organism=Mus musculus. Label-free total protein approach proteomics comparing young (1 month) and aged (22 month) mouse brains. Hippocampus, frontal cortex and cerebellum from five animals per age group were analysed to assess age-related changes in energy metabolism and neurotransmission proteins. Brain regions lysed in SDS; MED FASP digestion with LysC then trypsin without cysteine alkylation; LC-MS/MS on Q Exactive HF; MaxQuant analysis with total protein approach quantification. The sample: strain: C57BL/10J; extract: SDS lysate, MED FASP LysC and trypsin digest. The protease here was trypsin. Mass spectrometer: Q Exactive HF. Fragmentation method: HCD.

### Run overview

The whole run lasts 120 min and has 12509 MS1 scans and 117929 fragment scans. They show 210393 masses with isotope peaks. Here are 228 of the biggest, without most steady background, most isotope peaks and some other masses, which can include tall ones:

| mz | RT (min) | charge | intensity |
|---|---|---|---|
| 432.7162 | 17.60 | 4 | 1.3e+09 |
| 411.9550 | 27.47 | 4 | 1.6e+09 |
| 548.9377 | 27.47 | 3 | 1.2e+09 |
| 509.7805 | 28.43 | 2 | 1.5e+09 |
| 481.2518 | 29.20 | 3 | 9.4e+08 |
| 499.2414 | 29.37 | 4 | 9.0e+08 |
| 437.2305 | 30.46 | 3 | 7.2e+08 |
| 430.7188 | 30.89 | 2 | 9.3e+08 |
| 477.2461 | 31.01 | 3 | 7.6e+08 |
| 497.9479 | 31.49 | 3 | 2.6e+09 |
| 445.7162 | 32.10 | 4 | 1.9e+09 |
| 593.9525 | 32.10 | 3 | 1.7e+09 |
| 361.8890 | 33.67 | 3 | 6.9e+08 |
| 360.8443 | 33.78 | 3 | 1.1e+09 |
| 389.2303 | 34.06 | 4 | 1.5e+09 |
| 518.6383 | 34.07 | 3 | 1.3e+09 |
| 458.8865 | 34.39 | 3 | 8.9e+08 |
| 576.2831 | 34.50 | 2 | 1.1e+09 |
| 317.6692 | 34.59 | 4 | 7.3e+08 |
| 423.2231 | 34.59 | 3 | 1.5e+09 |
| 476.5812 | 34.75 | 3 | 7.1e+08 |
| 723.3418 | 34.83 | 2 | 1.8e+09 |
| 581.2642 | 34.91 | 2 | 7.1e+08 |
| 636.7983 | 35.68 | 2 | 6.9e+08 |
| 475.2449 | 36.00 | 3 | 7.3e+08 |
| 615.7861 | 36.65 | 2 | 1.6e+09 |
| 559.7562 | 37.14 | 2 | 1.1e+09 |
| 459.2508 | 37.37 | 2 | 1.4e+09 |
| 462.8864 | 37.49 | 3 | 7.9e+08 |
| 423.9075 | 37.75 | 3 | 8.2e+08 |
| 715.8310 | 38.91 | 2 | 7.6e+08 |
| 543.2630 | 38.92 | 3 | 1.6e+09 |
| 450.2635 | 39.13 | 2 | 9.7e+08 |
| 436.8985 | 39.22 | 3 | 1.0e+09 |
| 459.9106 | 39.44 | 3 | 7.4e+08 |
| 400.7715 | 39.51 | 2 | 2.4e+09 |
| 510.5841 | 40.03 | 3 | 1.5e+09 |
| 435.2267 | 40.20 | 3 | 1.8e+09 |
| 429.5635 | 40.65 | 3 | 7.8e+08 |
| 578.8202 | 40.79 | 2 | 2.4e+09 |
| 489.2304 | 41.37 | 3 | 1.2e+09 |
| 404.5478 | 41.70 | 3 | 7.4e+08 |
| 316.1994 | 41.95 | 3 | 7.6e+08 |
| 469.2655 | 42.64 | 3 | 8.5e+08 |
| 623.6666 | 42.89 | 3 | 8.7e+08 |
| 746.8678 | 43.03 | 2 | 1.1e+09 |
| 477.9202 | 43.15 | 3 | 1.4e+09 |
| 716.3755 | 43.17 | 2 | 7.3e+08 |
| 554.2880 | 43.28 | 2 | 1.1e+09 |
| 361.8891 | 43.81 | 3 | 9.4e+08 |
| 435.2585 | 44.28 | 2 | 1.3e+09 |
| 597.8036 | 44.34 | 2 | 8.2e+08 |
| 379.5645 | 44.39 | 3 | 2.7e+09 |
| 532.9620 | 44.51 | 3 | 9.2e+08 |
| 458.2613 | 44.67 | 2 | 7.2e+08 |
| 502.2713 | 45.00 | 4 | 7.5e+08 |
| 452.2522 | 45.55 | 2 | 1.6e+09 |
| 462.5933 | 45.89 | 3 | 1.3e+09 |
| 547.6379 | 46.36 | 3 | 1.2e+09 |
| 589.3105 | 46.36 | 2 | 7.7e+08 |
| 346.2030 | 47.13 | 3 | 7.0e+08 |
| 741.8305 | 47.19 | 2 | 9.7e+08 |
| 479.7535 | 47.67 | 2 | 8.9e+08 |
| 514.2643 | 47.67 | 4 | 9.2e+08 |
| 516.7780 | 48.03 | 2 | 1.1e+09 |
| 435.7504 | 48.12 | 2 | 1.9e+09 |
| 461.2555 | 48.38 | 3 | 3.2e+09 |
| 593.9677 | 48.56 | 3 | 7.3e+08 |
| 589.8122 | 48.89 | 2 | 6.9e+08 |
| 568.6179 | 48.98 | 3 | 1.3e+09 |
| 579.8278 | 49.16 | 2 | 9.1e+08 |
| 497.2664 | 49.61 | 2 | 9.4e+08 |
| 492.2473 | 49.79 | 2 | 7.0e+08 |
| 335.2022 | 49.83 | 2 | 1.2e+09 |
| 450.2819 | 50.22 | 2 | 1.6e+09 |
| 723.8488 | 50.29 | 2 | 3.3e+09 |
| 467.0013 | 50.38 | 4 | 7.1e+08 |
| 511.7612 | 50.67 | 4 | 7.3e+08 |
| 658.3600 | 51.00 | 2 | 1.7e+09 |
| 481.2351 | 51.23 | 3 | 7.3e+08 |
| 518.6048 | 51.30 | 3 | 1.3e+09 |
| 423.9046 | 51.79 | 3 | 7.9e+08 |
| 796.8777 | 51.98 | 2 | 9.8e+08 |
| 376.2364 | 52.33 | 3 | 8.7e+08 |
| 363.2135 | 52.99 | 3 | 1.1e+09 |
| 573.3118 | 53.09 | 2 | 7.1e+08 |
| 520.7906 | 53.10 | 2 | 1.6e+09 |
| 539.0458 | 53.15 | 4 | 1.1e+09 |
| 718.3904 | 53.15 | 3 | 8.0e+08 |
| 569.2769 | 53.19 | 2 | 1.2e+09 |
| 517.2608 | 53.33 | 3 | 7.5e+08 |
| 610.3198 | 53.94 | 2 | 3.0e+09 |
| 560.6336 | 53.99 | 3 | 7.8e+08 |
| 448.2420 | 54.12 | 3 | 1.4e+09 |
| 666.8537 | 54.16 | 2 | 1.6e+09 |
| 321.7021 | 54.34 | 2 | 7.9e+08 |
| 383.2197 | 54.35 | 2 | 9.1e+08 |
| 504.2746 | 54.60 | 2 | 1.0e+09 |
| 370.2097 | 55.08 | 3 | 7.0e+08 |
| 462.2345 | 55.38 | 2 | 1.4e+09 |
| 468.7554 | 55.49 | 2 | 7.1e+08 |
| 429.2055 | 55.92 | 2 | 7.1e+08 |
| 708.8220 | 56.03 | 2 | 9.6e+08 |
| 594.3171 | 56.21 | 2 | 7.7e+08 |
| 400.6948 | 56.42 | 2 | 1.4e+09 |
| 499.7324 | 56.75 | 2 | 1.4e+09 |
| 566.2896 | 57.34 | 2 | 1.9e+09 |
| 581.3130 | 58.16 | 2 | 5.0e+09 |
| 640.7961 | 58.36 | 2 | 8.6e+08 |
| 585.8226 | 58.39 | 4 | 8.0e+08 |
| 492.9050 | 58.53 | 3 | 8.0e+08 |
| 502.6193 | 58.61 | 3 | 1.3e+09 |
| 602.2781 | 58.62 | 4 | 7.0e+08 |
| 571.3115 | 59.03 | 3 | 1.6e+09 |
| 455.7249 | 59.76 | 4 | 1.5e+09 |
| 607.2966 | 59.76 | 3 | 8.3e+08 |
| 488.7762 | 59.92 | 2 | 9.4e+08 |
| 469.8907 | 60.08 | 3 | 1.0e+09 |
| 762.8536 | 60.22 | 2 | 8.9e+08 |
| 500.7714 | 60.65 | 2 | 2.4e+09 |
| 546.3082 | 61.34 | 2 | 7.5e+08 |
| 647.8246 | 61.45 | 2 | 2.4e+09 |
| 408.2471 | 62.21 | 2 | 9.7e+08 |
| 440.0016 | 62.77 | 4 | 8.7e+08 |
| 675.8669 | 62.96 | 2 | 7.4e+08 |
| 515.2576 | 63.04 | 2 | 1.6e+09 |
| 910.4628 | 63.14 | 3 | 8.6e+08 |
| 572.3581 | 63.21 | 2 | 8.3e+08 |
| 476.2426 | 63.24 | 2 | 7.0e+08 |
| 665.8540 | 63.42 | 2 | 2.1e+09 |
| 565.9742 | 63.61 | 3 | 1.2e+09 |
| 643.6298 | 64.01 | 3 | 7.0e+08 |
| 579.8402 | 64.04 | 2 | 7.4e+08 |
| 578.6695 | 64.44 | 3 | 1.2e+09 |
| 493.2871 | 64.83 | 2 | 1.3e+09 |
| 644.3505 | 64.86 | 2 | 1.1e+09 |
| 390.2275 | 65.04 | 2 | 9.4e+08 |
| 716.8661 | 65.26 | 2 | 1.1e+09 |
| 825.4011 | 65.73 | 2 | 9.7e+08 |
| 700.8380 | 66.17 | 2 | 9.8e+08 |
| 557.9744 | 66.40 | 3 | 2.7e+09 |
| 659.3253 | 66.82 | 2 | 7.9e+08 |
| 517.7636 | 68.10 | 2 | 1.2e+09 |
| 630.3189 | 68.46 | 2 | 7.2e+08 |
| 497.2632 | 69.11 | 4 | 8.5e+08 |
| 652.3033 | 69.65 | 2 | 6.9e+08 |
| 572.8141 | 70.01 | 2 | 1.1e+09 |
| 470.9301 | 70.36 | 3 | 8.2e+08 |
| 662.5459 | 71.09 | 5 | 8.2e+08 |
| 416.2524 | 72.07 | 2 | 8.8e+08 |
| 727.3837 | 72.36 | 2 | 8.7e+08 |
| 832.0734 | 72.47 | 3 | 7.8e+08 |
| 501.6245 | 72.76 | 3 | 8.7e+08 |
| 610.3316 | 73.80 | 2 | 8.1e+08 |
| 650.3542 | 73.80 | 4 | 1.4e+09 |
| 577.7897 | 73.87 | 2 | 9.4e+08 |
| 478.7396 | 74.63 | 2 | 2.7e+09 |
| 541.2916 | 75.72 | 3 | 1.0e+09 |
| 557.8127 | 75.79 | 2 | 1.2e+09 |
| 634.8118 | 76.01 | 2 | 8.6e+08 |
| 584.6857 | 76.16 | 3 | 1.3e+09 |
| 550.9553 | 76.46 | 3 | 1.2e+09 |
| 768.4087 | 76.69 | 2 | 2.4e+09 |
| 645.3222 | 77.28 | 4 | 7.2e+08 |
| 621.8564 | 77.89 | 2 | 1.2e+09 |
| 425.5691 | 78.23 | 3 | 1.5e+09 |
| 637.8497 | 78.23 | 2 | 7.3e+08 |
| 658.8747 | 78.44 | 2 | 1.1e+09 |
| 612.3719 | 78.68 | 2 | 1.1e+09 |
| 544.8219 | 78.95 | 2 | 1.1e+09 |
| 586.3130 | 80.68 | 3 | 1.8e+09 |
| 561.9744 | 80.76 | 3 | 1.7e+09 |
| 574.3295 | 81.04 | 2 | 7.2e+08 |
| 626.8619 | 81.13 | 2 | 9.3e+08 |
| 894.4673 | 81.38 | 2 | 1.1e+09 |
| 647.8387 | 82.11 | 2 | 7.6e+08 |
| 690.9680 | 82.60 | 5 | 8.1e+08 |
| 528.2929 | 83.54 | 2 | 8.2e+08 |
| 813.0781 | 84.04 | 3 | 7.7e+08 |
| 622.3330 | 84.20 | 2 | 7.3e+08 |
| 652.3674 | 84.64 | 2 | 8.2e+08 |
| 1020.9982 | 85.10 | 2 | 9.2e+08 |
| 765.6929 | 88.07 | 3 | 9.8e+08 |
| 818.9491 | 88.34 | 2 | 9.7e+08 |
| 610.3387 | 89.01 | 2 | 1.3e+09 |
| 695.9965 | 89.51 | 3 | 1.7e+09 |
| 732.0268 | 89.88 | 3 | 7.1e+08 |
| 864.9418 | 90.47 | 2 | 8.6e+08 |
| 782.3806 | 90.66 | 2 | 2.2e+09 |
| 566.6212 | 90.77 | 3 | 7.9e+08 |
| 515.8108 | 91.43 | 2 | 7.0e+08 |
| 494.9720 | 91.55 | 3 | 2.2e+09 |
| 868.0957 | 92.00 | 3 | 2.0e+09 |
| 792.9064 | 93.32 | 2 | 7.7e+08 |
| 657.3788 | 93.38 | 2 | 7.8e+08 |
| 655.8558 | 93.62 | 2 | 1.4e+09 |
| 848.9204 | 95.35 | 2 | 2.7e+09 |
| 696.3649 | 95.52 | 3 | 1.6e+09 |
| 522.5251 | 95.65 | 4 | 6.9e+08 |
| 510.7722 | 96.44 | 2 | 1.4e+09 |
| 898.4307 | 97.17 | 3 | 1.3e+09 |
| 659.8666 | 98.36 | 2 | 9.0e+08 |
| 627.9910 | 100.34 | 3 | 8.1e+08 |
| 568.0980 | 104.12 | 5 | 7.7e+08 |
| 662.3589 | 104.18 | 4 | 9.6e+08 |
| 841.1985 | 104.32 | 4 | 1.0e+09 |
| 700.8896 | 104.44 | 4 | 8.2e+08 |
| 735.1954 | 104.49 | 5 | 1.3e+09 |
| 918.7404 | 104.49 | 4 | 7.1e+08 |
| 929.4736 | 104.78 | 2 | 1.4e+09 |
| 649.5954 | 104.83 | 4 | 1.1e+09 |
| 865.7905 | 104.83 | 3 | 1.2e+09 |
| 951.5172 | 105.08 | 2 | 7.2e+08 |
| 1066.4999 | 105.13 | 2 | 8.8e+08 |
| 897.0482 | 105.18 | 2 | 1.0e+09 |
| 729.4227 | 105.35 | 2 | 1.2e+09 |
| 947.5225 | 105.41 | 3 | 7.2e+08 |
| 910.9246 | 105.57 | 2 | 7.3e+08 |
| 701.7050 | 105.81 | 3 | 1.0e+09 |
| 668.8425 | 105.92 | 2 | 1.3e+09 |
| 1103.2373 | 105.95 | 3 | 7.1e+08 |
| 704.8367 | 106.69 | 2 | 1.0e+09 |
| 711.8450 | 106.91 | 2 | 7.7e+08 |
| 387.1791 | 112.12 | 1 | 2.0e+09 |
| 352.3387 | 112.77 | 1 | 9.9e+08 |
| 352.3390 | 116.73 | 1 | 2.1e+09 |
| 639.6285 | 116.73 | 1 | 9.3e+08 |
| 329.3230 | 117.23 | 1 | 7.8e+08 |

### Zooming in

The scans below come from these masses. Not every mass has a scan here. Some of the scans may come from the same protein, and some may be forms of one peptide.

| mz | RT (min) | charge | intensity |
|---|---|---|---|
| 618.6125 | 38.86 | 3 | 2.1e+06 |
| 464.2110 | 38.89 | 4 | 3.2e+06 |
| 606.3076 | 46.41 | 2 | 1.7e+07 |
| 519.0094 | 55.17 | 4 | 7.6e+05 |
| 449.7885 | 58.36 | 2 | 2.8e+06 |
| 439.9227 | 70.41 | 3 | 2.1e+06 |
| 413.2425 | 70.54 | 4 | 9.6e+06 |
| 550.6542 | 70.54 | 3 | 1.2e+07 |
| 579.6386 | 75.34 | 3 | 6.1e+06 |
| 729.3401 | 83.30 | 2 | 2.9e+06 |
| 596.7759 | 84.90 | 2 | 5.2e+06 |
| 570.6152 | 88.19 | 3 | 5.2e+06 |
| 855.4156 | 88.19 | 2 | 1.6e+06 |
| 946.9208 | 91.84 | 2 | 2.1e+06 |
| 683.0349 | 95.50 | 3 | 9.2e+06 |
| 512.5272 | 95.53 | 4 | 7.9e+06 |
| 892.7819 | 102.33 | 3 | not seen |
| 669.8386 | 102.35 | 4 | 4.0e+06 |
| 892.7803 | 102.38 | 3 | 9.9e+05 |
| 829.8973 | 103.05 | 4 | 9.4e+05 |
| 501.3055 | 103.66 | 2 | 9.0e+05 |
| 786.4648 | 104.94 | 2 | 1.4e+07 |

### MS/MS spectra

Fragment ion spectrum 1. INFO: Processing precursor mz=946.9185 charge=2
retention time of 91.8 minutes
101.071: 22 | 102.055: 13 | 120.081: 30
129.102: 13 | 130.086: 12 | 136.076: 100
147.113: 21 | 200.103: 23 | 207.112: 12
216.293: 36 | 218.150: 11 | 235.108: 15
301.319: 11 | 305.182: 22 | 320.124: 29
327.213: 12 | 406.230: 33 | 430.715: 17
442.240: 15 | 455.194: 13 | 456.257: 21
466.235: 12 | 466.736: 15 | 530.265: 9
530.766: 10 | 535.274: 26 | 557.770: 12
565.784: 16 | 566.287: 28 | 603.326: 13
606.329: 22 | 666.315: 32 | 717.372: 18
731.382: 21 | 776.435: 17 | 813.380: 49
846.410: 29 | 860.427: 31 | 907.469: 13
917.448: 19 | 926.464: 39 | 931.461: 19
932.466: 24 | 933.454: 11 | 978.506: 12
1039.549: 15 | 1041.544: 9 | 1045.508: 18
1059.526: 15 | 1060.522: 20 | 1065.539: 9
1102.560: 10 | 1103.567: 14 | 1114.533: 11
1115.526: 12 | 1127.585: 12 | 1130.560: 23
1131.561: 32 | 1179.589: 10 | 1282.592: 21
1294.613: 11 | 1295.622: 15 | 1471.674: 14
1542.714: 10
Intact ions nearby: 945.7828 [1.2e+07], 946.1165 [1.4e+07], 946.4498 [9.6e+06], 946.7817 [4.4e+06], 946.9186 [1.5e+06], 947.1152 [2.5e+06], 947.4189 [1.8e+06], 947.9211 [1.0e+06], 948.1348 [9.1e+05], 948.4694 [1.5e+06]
Suggested sequence: FGDYQCNSAMGISQMLK
Match probability: 0.99
Ions assigned: immonium Y (136.08); immonium F (120.08); b3 (320.12); immonium Q (101.07); y5 (606.33); y1 (147.11); y12 (1282.59); y7 (776.44); y1-H2O (129.10); y8 (907.47); y9 (978.51); y1-NH3 (130.09); y11 (1179.59); y10 (1065.54)
Likely co-fragmented peptide: RAVDFQEAQSYADDNSLLFMETSAK (3+, m/z 946.11): y2 (218.15); y3 (305.18); b3 (327.21); y4 (406.23); b4 (442.24); y5 (535.27); y6 (666.32); b6 (717.37); y7 (813.38); b7 (846.41); b8 (917.45); y8 (926.46); y9 (1039.55); b9 (1045.51)

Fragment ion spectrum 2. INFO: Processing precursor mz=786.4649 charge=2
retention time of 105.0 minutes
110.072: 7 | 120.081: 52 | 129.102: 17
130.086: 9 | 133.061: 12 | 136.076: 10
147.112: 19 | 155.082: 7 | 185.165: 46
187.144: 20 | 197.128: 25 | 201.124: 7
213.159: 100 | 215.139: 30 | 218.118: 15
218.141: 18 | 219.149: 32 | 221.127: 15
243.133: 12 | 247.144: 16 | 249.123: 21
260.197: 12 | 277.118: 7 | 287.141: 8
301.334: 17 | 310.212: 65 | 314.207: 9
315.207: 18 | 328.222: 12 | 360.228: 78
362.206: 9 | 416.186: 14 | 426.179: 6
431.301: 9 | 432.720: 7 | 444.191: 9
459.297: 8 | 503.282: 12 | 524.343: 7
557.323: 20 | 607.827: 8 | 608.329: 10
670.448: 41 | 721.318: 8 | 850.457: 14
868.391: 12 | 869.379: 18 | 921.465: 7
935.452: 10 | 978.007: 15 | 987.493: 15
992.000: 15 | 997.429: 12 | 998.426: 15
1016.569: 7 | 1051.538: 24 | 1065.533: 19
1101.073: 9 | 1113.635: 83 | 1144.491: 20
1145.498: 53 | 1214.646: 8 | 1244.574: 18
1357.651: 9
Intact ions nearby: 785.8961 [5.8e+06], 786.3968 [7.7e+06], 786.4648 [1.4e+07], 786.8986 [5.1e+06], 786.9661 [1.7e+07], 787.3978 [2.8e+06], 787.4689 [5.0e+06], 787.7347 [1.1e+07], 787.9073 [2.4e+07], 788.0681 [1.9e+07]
Suggested sequence: IVFVPGCSVPLTIVK
Match probability: 0.90
Ions assigned: b2 (213.16); y11 (1113.64); b3 (360.23); VPL internal (310.21); immonium F (120.08); a2 (185.17); y6 (670.45); y11 2+ (557.32); y1 (147.11); y1-H2O (129.10); LTI internal (328.22); TIV internal (314.21); PGCSV internal (444.19); y1-NH3 (130.09); a4 (431.30); b4 (459.30); y10 (1016.57); PLTIV internal (524.34)

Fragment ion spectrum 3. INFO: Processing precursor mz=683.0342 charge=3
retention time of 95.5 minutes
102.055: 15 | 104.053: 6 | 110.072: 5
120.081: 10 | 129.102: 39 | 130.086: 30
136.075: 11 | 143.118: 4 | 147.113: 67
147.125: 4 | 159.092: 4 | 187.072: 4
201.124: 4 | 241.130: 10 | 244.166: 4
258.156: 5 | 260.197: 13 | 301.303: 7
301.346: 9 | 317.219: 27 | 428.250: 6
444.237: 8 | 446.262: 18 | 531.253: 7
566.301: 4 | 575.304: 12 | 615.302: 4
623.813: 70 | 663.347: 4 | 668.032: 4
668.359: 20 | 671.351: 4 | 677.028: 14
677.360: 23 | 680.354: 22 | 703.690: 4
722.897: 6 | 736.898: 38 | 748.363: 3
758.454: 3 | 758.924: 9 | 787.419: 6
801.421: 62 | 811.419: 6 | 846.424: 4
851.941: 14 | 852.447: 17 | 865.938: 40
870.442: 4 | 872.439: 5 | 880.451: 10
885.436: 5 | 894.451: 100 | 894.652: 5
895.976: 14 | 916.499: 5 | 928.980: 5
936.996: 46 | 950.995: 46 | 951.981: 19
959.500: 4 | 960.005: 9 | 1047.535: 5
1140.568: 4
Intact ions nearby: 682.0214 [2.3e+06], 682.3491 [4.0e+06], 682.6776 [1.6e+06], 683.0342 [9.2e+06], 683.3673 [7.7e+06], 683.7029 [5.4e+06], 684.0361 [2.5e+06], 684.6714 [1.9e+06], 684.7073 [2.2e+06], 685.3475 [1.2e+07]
Suggested sequence: TRSGETVRLMDLLEEGLK
Match probability: 0.99
Ions assigned: b16 2+ (894.45); b11 2+ (623.81); y1 (147.11); b14 2+ (801.42); b17 2+ (951.00); b15 2+ (865.94); y1-H2O (129.10); b13 2+ (736.90); y1-NH3 (130.09); y3 (317.22); precursor-NH3 3+ (677.36); b12 2+ (680.35); y4 (446.26); immonium E (102.06); precursor-H2O 3+ (677.03); y2 (260.20); y5 (575.30); b2-NH3 (241.13); y13 2+ (758.92); b8 2+ (444.24); b5 (531.25); immonium M (104.05); y4-H2O (428.25); y8 (916.50); y9 (1047.54); b2 (258.16); b10 2+ (566.30); GE internal (187.07); b8-NH3 (870.44); TV internal (201.12); b11-NH3 2+ (615.30)

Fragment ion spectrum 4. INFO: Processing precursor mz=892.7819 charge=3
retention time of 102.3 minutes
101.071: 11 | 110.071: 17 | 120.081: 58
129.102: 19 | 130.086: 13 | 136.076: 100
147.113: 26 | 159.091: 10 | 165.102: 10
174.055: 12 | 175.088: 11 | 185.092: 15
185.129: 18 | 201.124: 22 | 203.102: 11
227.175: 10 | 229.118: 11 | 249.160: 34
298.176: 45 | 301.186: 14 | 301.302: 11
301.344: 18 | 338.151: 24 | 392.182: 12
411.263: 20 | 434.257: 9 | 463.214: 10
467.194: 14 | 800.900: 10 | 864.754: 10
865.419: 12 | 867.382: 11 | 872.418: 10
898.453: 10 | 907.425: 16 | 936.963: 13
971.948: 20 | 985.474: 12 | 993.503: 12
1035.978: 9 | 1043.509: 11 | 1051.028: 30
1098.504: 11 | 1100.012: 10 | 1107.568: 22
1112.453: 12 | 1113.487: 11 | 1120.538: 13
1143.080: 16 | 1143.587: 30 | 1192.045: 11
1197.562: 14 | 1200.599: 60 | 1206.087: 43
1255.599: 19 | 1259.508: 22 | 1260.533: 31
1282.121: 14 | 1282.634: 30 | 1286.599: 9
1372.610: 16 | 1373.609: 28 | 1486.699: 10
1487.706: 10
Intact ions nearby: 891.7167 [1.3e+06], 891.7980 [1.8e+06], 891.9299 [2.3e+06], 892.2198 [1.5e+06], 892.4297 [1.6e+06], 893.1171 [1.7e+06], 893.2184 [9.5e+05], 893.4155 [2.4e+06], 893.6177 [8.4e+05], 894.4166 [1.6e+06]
Suggested sequence: IYDALDITLIERGESFYQDRMK
Match probability: 0.90
Ions assigned: immonium Y (136.08); y20 2+ (1200.60); immonium F (120.08); a2 (249.16); y21 2+ iso1 (1282.63); y19 2+ iso1 (1143.59); y17 2+ (1051.03); y1 (147.11); y18 2+ (1107.57); y1-H2O (129.10); y19 2+ (1143.08); y21 2+ (1282.12); y15 2+ (936.96); y1-NH3 (130.09); y16 2+ (993.50); b3 (392.18); immonium Q (101.07); b4 (463.21); y3 (434.26)

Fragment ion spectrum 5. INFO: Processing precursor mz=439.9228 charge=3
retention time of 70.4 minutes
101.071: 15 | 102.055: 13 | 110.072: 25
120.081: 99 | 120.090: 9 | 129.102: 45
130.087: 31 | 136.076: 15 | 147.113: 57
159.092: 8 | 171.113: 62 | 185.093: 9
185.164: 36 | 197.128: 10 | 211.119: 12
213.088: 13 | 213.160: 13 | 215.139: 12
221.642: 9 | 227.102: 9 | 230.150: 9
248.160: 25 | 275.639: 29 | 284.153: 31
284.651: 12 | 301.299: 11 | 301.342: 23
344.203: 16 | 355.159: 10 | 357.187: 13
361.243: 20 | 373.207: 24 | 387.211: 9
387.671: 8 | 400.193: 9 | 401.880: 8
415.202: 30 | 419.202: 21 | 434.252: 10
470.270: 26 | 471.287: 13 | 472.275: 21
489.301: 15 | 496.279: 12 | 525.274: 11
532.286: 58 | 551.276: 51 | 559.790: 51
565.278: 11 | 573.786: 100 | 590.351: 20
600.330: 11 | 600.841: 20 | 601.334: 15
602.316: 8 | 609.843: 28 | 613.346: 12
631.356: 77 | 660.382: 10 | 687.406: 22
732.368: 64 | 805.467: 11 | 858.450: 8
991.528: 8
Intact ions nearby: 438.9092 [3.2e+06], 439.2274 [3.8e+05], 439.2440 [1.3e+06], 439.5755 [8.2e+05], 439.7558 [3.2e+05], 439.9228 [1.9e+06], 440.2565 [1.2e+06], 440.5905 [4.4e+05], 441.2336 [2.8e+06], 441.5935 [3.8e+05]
Suggested sequence: VLRFDPTQLTK
Match probability: 0.99
Ions assigned: immonium F (120.08); b5 (631.36); LRFD internal (532.29); y1 (147.11); y1-H2O (129.10); a2 (185.16); y1-NH3 (130.09); y10 2+ (609.84); y2 (248.16); y6 (687.41); y4-NH3 (472.28); RFD internal (419.20); y3 (361.24); y10-H2O 2+ (600.84); y5 (590.35); y6 2+ (344.20); y4 (489.30); y10-NH3 2+ (601.33); immonium Q (101.07); y4-H2O (471.29); b2 (213.16); b5-H2O (613.35); precursor-NH3 3+ (434.25); y2-H2O (230.15)

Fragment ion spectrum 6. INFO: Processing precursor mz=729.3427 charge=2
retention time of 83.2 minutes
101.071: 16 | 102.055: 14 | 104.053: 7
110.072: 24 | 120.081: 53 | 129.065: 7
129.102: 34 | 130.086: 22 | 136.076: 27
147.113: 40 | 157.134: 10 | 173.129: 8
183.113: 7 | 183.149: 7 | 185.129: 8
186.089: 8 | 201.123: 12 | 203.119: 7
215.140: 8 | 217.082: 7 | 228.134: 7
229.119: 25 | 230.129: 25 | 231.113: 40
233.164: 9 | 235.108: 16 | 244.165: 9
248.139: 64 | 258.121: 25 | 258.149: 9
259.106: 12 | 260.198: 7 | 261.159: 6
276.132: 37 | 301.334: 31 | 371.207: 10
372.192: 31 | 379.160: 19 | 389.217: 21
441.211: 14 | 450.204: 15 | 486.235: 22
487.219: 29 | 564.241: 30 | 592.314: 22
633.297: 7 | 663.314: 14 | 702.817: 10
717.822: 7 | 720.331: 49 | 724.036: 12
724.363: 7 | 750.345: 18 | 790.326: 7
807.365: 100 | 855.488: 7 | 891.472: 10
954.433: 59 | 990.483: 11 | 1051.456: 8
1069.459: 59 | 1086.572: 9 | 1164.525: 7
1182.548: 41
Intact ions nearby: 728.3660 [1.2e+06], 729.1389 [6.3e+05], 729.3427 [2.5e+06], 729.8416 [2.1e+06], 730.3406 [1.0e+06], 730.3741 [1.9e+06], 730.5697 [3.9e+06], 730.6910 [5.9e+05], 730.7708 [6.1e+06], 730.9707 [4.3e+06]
Suggested sequence: QFLDFGSVNACEK
Match probability: 0.99
Ions assigned: y8 (807.37); a2 (248.14); y9 (954.43); y10 (1069.46); immonium F (120.08); precursor-H2O 2+ (720.33); y1 (147.11); b2 (276.13); y1-H2O (129.10); b3-NH3 (372.19); y5 (564.24); b4-NH3 (487.22); LD internal (229.12); b2-H2O (258.12); y1-NH3 (130.09); b4-H2O (486.24); b3 (389.22); y3 (379.16); y7 (750.35); a1 (101.07); y4 (450.20); y6 (663.31); immonium E (102.06); LD-CO internal (201.12); b2-NH3 (259.11); b9-H2O (990.48); b3-H2O (371.21); FL-CO internal (233.16); y2-H2O (258.15); y10-H2O (1051.46); y8-NH3 (790.33); b11-H2O (1164.53); b5-H2O (633.30); FL internal (261.16)

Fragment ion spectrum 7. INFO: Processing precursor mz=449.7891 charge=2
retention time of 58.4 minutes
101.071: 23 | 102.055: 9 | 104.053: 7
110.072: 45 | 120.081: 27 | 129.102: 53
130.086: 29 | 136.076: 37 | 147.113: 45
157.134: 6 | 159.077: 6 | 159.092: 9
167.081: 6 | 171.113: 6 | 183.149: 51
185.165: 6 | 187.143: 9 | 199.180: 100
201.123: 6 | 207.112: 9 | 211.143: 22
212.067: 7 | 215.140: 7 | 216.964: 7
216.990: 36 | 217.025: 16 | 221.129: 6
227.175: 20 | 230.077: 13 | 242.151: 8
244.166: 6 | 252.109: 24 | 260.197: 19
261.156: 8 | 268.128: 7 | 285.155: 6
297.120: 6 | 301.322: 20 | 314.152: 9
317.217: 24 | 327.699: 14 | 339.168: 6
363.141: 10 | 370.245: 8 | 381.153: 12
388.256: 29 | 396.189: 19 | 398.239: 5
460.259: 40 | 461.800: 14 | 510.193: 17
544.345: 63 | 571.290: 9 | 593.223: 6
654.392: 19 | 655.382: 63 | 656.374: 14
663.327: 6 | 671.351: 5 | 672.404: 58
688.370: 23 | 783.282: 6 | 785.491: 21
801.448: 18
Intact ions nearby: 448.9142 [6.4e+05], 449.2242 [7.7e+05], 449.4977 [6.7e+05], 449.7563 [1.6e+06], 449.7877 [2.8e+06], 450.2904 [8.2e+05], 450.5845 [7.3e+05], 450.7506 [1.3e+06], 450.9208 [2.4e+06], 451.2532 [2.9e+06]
Suggested sequence: LLQGVAGLK
Match probability: 0.99
Ions assigned: a2 (199.18); y6 (544.35); y7-NH3 (655.38); y7 (672.40); y1-H2O (129.10); y1 (147.11); y1-NH3 (130.09); y4 (388.26); y3 (317.22); immonium Q (101.07); y8 (785.49); b2 (227.18); y2 (260.20); AGL internal (242.15); y4-H2O (370.25); QGV internal (285.16); y5 2+ (244.17); LQGV internal (398.24)

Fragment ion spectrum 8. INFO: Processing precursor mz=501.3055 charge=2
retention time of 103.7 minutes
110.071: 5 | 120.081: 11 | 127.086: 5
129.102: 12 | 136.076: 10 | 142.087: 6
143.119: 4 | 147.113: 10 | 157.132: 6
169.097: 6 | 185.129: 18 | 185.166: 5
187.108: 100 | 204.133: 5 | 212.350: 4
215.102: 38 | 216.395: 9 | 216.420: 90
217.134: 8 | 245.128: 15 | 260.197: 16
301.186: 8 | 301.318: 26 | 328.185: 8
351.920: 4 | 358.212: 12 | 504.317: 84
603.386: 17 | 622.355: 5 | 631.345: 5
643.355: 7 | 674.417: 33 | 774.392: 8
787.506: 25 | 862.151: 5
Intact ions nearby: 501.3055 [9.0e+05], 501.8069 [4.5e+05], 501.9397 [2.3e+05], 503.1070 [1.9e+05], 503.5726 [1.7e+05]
Suggested sequence: DVIAVPFLK
Match probability: 0.99
Ions assigned: a2 (187.11); y4 (504.32); b2 (215.10); y6 (674.42); y7 (787.51); IA internal (185.13); y5 (603.39); y2 (260.20); PF internal (245.13); PFL internal (358.21); y1-H2O (129.10); immonium F (120.08); y1 (147.11); b3 (328.19); PF-CO internal (217.13); IA-CO internal (157.13)

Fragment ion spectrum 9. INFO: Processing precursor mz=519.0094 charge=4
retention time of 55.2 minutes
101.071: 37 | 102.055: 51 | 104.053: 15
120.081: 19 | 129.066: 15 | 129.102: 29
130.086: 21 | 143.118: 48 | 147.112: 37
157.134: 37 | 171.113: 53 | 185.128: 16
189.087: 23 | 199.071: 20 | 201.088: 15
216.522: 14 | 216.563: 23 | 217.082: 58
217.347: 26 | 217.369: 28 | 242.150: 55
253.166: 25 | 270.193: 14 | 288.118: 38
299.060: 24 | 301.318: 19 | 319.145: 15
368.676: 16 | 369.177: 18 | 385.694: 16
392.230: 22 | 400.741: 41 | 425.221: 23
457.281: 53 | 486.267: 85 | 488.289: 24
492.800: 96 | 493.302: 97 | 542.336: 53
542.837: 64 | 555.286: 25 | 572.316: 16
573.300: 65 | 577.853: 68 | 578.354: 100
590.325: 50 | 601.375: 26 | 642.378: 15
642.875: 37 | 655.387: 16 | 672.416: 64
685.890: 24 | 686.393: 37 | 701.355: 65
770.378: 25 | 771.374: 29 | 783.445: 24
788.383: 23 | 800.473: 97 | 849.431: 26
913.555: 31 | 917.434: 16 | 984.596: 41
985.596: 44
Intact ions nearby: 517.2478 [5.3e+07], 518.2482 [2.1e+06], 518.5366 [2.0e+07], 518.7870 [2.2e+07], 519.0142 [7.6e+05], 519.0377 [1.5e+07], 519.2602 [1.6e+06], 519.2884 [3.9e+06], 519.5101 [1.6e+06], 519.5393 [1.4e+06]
Suggested sequence: NRHNDVIPTMAQGVTEYK
Match probability: 0.60
Ions assigned: immonium E (102.06); y1 (147.11); immonium Q (101.07); y1-H2O (129.10); b7 (849.43); b7 2+ (425.22); y1-NH3 (130.09); b6 2+ (368.68); immonium M (104.05); b5 2+ (319.15)
Likely co-fragmented peptide: LRTDSQSEAVAIQAIRNAK (4+, m/z 518.54): b2 (270.19); b4 (486.27); y4 (488.29); b5 (573.30); y5 (601.38); y6 (672.42); b6 (701.36); b7 (788.38); y7 (800.47); y8 (913.56); b8 (917.43); y9 (984.60)

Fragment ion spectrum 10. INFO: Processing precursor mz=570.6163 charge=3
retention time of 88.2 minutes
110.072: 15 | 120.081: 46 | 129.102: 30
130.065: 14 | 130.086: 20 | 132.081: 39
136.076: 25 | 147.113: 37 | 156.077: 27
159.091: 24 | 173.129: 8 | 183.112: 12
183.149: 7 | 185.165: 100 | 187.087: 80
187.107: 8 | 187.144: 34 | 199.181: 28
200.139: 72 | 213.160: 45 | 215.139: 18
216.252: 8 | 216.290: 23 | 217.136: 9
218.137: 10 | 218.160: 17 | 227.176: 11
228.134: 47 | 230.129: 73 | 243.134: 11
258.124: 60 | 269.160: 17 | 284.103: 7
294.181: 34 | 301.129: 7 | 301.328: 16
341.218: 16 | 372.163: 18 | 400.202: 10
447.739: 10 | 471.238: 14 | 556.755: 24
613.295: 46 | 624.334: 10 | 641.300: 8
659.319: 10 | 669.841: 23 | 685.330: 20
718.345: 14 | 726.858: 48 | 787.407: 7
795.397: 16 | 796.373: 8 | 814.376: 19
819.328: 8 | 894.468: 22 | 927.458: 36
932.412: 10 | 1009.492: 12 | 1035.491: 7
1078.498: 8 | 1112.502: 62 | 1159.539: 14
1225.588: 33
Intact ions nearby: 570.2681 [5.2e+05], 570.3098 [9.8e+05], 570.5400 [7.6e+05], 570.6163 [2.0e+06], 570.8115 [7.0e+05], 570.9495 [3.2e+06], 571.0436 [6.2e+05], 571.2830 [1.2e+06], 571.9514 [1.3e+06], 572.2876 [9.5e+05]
Suggested sequence: AWNLICDVSREEFK
Match probability: 0.99
Ions assigned: a2 (230.13); y9 (1112.50); b2 (258.12); y12 2+ (726.86); immonium F (120.08); y10 2+ (613.30); y1 (147.11); y2 (294.18); y10 (1225.59); y1-H2O (129.10); y9 2+ (556.76); immonium W (159.09); y11 2+ (669.84); y7 (894.47); y1-NH3 (130.09); b3 (372.16); y6 (795.40); NLI internal (341.22); y12-NH3 2+ (718.35); y8 (1009.49); y7 2+ (447.74)

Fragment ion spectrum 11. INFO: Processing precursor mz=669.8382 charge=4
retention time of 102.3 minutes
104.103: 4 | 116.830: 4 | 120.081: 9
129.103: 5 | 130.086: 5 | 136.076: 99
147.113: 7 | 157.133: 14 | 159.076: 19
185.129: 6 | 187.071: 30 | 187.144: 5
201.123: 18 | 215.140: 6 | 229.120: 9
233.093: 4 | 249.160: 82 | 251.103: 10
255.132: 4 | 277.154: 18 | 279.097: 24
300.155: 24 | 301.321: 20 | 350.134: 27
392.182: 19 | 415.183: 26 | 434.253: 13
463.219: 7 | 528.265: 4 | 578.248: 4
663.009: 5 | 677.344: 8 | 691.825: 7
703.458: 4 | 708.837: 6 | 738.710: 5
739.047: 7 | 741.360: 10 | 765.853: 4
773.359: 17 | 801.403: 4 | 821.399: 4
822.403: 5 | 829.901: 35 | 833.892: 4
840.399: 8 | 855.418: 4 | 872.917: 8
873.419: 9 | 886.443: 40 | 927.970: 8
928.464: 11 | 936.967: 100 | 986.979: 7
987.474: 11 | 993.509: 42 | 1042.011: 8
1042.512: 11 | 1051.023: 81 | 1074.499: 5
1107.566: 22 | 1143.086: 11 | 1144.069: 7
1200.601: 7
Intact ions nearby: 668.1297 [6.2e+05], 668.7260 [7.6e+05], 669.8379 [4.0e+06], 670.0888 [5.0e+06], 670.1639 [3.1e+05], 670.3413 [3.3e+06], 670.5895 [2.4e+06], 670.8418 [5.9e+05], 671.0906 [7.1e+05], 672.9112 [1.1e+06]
The same neutral mass as scan 4, at another charge and at about the same time. The peaks in common include that scan's y1, y3, y15 2+, y16 2+, y17 2+, y18 2+, y19 2+ and y20 2+.
Suggested sequence: IYDALDITLIERGESFYQDRMK
Match probability: 0.99
Ions assigned: y15 2+ (936.97); immonium Y (136.08); a2 (249.16); y17 2+ (1051.02); y16 2+ (993.51); y14 2+ (886.44); y13 2+ (829.90); DA internal (187.07); YDA internal (350.13); DALD internal (415.18); DAL internal (300.16); YD internal (279.10); y18 2+ (1107.57); DA-CO internal (159.08); b3 (392.18); LD-CO internal (201.12); b2 (277.15); y12 2+ (773.36); AL-CO internal (157.13); y3 (434.25); y15-NH3 2+ (928.46); y19 2+ (1143.09); y7 (987.47); y17-NH3 2+ (1042.51); YD-CO internal (251.10); LD internal (229.12); immonium F (120.08); y15-H2O 2+ (927.97); y5 (677.34); y6 (840.40); y17-H2O 2+ (1042.01); b4 (463.22); y18 3+ iso1 (739.05); y1 (147.11); y20 2+ (1200.60); y11 2+ (708.84); IT internal (215.14); AL internal (185.13); y1-NH3 (130.09); y8 (1074.50); IT-CO internal (187.14); y1-H2O (129.10); y18 3+ (738.71)

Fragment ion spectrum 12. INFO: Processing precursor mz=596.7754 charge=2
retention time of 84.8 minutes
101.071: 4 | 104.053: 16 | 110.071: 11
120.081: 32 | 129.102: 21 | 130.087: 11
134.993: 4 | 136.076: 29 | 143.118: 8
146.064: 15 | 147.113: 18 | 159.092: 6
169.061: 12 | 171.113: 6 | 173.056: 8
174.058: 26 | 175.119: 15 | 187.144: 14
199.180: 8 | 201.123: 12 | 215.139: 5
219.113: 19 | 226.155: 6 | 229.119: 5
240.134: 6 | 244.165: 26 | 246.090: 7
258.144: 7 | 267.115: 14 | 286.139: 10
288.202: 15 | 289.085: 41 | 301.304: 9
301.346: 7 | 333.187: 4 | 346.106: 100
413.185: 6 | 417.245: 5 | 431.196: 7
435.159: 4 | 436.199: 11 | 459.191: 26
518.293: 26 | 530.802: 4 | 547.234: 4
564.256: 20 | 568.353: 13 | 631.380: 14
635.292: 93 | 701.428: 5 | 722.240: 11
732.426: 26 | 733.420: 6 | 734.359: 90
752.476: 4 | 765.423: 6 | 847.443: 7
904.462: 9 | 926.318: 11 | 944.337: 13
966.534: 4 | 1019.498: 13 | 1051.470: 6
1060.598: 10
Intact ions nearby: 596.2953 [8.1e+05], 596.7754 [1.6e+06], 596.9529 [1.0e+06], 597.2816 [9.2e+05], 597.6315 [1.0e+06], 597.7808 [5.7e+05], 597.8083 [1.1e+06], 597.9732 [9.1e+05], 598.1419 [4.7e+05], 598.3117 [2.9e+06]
Suggested sequence: (ac)-MDGLVAQCSAR
Match probability: 0.99
Ions assigned: b3 (346.11); y6 (635.29); y7 (734.36); b2 (289.09); b4 (459.19); b1 (174.06); y5 (564.26); immonium M (104.05); y1 (175.12); a1 (146.06); y10 (1019.50); y4 (436.20); DGL internal (286.14); y9 (904.46); GL-CO internal (143.12); DG internal (173.06); y8 (847.44); a4 (431.20); GL internal (171.11); immonium Q (101.07); y3 (333.19); y5-NH3 (547.23)

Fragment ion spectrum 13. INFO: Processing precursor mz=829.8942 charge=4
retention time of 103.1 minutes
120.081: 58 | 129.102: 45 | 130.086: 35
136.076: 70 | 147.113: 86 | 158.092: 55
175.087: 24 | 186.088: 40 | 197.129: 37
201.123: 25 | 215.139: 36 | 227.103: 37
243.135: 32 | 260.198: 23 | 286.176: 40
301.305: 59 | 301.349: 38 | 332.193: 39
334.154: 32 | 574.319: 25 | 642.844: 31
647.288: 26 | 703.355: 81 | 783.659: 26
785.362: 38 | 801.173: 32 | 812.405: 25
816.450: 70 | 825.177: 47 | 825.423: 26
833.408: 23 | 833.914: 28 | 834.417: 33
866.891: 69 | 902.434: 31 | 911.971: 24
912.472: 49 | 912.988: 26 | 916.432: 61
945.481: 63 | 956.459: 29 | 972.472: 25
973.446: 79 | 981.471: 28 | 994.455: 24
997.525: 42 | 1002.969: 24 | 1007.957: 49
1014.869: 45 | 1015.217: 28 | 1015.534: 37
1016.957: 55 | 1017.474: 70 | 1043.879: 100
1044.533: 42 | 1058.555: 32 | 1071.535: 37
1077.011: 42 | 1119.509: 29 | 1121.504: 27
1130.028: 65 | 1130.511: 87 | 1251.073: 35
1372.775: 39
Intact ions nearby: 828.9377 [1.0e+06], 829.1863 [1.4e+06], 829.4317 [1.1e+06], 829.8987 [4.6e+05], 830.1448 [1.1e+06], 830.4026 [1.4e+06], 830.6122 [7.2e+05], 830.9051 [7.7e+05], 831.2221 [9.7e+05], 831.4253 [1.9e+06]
Suggested sequence: DGYENARRLCDLYYVNSPELELEELNAK
Match probability: 0.90
Ions assigned: y1 (147.11); y6 (703.36); b16 2+ (973.45); immonium Y (136.08); y7 (816.45); b14 2+ (866.89); b19 2+ (1130.03); y8 (945.48); b15 2+ (916.43); b17 2+ (1016.96); b17-H2O 2+ (1007.96); y1-H2O (129.10); y3 (332.19); b13 2+ (785.36); y1-NH3 (130.09); b21 2+ (1251.07); y9 (1058.56); y11 2+ (642.84); b19-NH3 2+ (1121.50); b11 2+ (647.29); y2-NH3 (201.12); y5 (574.32)

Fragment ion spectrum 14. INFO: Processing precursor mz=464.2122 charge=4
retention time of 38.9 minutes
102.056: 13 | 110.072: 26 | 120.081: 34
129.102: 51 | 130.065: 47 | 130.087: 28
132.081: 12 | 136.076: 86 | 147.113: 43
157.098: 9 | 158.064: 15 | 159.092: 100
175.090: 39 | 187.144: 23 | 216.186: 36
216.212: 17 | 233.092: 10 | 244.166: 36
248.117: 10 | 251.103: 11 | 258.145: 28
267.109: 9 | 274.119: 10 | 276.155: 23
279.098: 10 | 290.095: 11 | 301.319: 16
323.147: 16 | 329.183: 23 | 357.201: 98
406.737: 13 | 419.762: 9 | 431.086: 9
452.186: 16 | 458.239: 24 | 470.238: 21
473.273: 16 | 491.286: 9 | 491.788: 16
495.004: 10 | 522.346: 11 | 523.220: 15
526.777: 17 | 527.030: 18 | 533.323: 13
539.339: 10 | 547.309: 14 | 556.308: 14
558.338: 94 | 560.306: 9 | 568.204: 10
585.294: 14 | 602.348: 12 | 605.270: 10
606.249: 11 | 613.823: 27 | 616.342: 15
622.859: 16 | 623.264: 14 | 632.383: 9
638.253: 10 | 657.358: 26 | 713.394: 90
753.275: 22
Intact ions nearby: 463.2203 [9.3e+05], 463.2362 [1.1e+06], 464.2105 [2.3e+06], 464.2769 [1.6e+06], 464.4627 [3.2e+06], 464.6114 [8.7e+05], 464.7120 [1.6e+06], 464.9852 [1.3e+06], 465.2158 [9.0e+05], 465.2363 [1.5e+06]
Suggested sequence: ANHEADDWCVPSREPK
Match probability: 0.99
Ions assigned: immonium W (159.09); y6 2+ (357.20); y6 (713.39); y1-H2O (129.10); y1 (147.11); y2 (244.17); y1-NH3 (130.09); immonium H (110.07); y8 2+ (458.24); b7 (753.28); PSRE internal (470.24); b4 (452.19); b3 (323.15); y5 (616.34); immonium E (102.06); y7 2+ (406.74); b6 (638.25)

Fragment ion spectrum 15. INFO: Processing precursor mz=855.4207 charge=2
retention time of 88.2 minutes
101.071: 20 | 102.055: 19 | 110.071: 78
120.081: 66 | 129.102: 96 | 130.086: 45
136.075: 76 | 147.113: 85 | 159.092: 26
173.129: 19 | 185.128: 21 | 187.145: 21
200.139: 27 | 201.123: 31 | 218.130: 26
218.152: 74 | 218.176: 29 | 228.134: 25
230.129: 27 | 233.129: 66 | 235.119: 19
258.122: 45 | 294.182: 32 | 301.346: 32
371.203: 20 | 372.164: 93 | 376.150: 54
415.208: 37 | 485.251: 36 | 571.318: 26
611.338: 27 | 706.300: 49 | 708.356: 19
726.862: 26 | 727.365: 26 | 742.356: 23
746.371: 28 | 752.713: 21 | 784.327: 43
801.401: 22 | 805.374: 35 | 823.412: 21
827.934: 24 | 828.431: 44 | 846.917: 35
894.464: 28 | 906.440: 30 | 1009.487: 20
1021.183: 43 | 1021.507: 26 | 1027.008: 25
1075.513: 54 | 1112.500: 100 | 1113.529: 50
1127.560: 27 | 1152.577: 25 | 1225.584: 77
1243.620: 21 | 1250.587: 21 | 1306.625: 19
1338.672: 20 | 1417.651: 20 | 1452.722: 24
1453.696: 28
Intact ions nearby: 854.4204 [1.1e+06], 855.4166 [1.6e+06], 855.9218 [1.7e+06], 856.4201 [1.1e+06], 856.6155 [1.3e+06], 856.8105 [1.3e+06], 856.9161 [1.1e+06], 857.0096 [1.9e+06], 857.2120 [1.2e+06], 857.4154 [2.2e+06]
Same neutral mass as scan 10, in a different charge state and at about the same time. Shared peaks include scan 10's b3, y1, y2, y7, y8, y9, y10 and y12 2+.
Suggested sequence: AWNLICDVSREEFK
Match probability: 0.99
Ions assigned: y9 (1112.50); y1-H2O (129.10); b3 (372.16); y1 (147.11); y10 (1225.58); immonium F (120.08); y1-NH3 (130.09); b2 (258.12); b4 (485.25); precursor-NH3 2+ (846.92); y2 (294.18); y7 (894.46); a2 (230.13); immonium W (159.09); y12 2+ iso1 (727.37); y12 2+ (726.86); y12 (1452.72); y8 (1009.49); y11 (1338.67); immonium E (102.06); y5 (708.36)

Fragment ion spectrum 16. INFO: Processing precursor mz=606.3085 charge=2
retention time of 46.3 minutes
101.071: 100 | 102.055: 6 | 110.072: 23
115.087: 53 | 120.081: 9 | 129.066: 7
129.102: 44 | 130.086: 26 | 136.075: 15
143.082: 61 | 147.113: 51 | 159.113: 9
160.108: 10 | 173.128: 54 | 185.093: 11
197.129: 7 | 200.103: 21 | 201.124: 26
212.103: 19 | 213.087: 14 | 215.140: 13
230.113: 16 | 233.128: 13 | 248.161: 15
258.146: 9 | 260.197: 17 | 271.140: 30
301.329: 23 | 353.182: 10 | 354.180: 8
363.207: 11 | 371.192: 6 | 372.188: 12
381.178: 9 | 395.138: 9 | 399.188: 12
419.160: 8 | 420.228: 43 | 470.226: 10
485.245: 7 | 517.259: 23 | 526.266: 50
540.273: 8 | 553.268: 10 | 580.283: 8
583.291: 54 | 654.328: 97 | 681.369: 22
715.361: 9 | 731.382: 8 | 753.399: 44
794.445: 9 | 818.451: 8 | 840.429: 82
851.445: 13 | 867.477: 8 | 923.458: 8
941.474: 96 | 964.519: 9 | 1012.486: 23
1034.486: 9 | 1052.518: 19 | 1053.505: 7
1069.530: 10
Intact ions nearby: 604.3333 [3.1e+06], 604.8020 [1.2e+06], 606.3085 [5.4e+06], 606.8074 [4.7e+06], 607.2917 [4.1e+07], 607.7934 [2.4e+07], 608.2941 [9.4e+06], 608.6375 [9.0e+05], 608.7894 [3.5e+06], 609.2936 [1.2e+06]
Suggested sequence: AAQTSVAYGCIK
Match probability: 0.99
Ions assigned: immonium Q (101.07); y6 (654.33); y9 (941.47); y8 (840.43); b2 (143.08); y5 (583.29); a2 (115.09); y1 (147.11); y10-H2O 2+ (526.27); y1-H2O (129.10); y7 (753.40); y4 (420.23); b3 (271.14); y1-NH3 (130.09); AQ internal (200.10); QT-H2O internal (212.10); y2 (260.20); QT internal (230.11); immonium Y (136.08); b4 (372.19); y3 (363.21); y10 (1069.53); SVA internal (258.15); AYGC internal (395.14); b6-H2O (540.27); y9-H2O (923.46); b4-H2O (354.18)

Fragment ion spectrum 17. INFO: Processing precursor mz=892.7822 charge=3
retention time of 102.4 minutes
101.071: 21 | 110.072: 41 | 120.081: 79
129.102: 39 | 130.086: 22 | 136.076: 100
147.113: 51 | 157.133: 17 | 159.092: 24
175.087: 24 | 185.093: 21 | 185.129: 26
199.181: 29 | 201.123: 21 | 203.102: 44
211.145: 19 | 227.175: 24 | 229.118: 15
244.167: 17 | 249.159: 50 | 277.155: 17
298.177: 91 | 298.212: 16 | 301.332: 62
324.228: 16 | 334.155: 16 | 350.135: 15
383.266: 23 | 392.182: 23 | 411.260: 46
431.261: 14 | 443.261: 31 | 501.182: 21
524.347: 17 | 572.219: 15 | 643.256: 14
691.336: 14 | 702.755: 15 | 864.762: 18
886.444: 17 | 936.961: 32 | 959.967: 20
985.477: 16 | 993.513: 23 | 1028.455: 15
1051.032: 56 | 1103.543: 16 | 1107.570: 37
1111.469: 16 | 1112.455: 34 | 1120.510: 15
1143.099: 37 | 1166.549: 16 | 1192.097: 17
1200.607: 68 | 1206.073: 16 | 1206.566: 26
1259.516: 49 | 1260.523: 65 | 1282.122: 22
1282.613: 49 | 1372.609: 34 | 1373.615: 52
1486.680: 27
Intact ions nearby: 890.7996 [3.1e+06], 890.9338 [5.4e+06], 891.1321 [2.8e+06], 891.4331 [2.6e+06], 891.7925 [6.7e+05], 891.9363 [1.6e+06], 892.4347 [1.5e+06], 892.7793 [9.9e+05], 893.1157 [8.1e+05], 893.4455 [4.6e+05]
Same precursor as scan 4 and at about the same time. Recurring here: that scan's y1, y15 2+, y16 2+, y17 2+, y18 2+, y19 2+, y20 2+ and y21 2+.
Suggested sequence: IYDALDITLIERGESFYQDRMK
Match probability: 0.90
Ions assigned: immonium Y (136.08); immonium F (120.08); y20 2+ (1200.61); y17 2+ (1051.03); y1 (147.11); a2 (249.16); y21 2+ iso1 (1282.61); y1-H2O (129.10); y18 2+ (1107.57); y19 2+ (1143.10); y15 2+ (936.96); y16 2+ (993.51); b3 (392.18); y21 2+ (1282.12); y1-NH3 (130.09); immonium Q (101.07); y14 2+ (886.44); b2 (277.16); y20-NH3 2+ (1192.10); YDA internal (350.14); b6 (691.34)

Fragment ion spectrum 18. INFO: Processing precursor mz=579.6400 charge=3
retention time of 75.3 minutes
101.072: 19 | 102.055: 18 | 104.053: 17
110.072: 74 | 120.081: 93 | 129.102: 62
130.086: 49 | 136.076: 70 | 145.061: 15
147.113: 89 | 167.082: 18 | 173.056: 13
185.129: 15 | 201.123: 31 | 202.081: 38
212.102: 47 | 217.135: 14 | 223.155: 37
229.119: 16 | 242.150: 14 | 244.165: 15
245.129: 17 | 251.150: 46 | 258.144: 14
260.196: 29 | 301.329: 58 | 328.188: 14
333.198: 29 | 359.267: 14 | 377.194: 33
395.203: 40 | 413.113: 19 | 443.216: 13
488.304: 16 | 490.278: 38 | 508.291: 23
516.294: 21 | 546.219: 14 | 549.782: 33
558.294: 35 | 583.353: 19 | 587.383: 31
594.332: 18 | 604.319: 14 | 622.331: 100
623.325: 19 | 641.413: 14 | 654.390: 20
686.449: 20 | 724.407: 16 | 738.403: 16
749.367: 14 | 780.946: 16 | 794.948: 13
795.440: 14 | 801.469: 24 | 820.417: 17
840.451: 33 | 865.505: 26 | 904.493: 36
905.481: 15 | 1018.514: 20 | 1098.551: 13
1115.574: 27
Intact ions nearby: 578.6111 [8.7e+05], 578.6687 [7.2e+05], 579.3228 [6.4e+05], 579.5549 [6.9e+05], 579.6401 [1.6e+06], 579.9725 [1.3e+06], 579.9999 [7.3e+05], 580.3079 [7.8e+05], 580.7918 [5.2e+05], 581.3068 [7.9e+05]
Suggested sequence: HIGSINPNCDVVEVIK
Match probability: 0.99
Ions assigned: b6 (622.33); y1 (147.11); immonium H (110.07); y1-H2O (129.10); y1-NH3 (130.09); NP internal (212.10); b2 (251.15); b4 (395.20); b5-H2O (490.28); a2 (223.16); y8 (904.49); y10 2+ (558.29); b4-H2O (377.19); y10-NH3 2+ (549.78); y5 (587.38); SI internal (201.12); y2 (260.20); y10 (1115.57); y7 (801.47); b5 (508.29); y6 (686.45); y9 (1018.51); a6 (594.33); immonium E (102.06); y4 (488.30); VE internal (229.12); GS internal (145.06); y3 (359.27); IGS internal (258.14); b6-H2O (604.32); VVE internal (328.19); DVVE internal (443.22); y10-NH3 (1098.55)

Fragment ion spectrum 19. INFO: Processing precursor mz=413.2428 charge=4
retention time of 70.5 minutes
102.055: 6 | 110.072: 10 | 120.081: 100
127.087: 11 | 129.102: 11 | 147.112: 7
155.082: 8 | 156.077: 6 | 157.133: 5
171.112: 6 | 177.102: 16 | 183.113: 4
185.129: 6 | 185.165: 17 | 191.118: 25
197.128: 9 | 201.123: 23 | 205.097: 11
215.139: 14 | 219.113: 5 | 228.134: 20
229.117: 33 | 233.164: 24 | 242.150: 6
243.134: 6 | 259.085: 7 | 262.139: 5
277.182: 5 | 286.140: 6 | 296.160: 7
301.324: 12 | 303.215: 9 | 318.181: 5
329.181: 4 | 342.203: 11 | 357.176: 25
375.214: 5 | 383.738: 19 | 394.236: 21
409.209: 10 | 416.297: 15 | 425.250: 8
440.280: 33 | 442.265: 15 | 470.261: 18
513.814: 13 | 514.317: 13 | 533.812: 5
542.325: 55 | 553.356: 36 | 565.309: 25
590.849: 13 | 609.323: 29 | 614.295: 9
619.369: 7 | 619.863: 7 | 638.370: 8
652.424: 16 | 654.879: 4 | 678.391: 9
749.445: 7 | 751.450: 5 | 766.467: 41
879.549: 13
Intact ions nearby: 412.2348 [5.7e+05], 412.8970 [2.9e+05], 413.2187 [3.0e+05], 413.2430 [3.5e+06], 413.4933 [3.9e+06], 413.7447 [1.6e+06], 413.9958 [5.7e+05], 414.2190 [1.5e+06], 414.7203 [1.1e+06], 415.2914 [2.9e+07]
Suggested sequence: VEIAGPGFINVHLRK
Match probability: 0.99
Ions assigned: immonium F (120.08); y9 2+ (542.33); y6 (766.47); y4 (553.36); b2 (229.12); y7 2+ (440.28); b12-NH3 2+ (609.32); a2 (201.12); y10 3+ (394.24); IN internal (228.13); y6 2+ (383.74); b5 (470.26); GF-CO internal (177.10); y5 (652.42); a5 (442.27); y3 (416.30); EI-CO internal (215.14); y8 2+ iso1 (514.32); y7 (879.55); y8 2+ (513.81); y10 2+ (590.85); GF internal (205.10); b3 (342.20); GP-CO internal (127.09); y1-H2O (129.10); immonium H (110.07); y2 (303.22); GP internal (155.08); y6-NH3 (749.45); y1 (147.11); EI internal (243.13); IA internal (185.13); immonium E (102.06); IAG internal (242.15); y4 2+ (277.18); IA-CO internal (157.13); GFI internal (318.18); y9-NH3 2+ (533.81); y12 2+ (654.88)

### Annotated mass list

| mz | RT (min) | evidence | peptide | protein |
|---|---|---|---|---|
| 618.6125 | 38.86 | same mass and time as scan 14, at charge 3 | ANHEADDWCVPSREPK | Pdk1 |
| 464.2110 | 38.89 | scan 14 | ANHEADDWCVPSREPK | Pdk1 |
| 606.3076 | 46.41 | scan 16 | AAQTSVAYGCIK | Rars1 |
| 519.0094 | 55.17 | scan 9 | NRHNDVIPTMAQGVTEYK (uncertain) | Pdk1, if the peptide is right |
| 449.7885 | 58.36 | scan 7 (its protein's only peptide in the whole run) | LLQGVAGLK | Cnst (rests on one peptide) |
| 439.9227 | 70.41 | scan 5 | VLRFDPTQLTK | Sanbr |
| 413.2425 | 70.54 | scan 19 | VEIAGPGFINVHLRK | Rars1 |
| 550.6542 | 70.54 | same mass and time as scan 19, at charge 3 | VEIAGPGFINVHLRK | Rars1 |
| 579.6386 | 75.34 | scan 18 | HIGSINPNCDVVEVIK | Pdk1 |
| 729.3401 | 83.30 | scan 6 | QFLDFGSVNACEK | Pdk1 |
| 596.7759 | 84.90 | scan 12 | (ac)-MDGLVAQCSAR | Rars1 |
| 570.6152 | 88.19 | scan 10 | AWNLICDVSREEFK | Rars1 |
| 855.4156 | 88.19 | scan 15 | AWNLICDVSREEFK | Rars1 |
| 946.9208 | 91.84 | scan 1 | FGDYQCNSAMGISQMLK | Rars1 |
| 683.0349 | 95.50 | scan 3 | TRSGETVRLMDLLEEGLK | Rars1 |
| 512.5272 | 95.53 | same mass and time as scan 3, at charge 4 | TRSGETVRLMDLLEEGLK | Rars1 |
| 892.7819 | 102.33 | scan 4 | IYDALDITLIERGESFYQDRMK | Rars1 |
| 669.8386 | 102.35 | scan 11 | IYDALDITLIERGESFYQDRMK | Rars1 |
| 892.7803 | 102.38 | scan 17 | IYDALDITLIERGESFYQDRMK | Rars1 |
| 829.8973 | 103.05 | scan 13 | DGYENARRLCDLYYVNSPELELEELNAK | Pdk1 |
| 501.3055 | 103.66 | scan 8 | DVIAVPFLK | Sanbr |
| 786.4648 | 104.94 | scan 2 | IVFVPGCSVPLTIVK | Rars1 |

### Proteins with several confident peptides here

- Scans 1, 2, 3, 4, 10, 11, 12, 15, 16, 17 and 19: 8 peptides of Arginine--tRNA ligase, cytoplasmic (Rars1, Q9D0I9). These scans cover residues 1-11, 110-126, 154-168, 307-320, 322-343, 363-377, 454-471 and 493-504 of its 660 residues.
- Scans 5 and 8: 2 peptides of SANT and BTB domain regulator of class switch recombination (Sanbr, Q68FF0). These scans cover residues 445-455 and 492-500 of its 718 residues.
- Scans 6, 13, 14 and 18: 4 peptides of [Pyruvate dehydrogenase (acetyl-transferring)] kinase isozyme 1, mitochondrial (Pdk1, Q8BFP9). These scans cover residues 61-73, 213-256 and 411-426 of its 434 residues. Scan 9 may belong here too.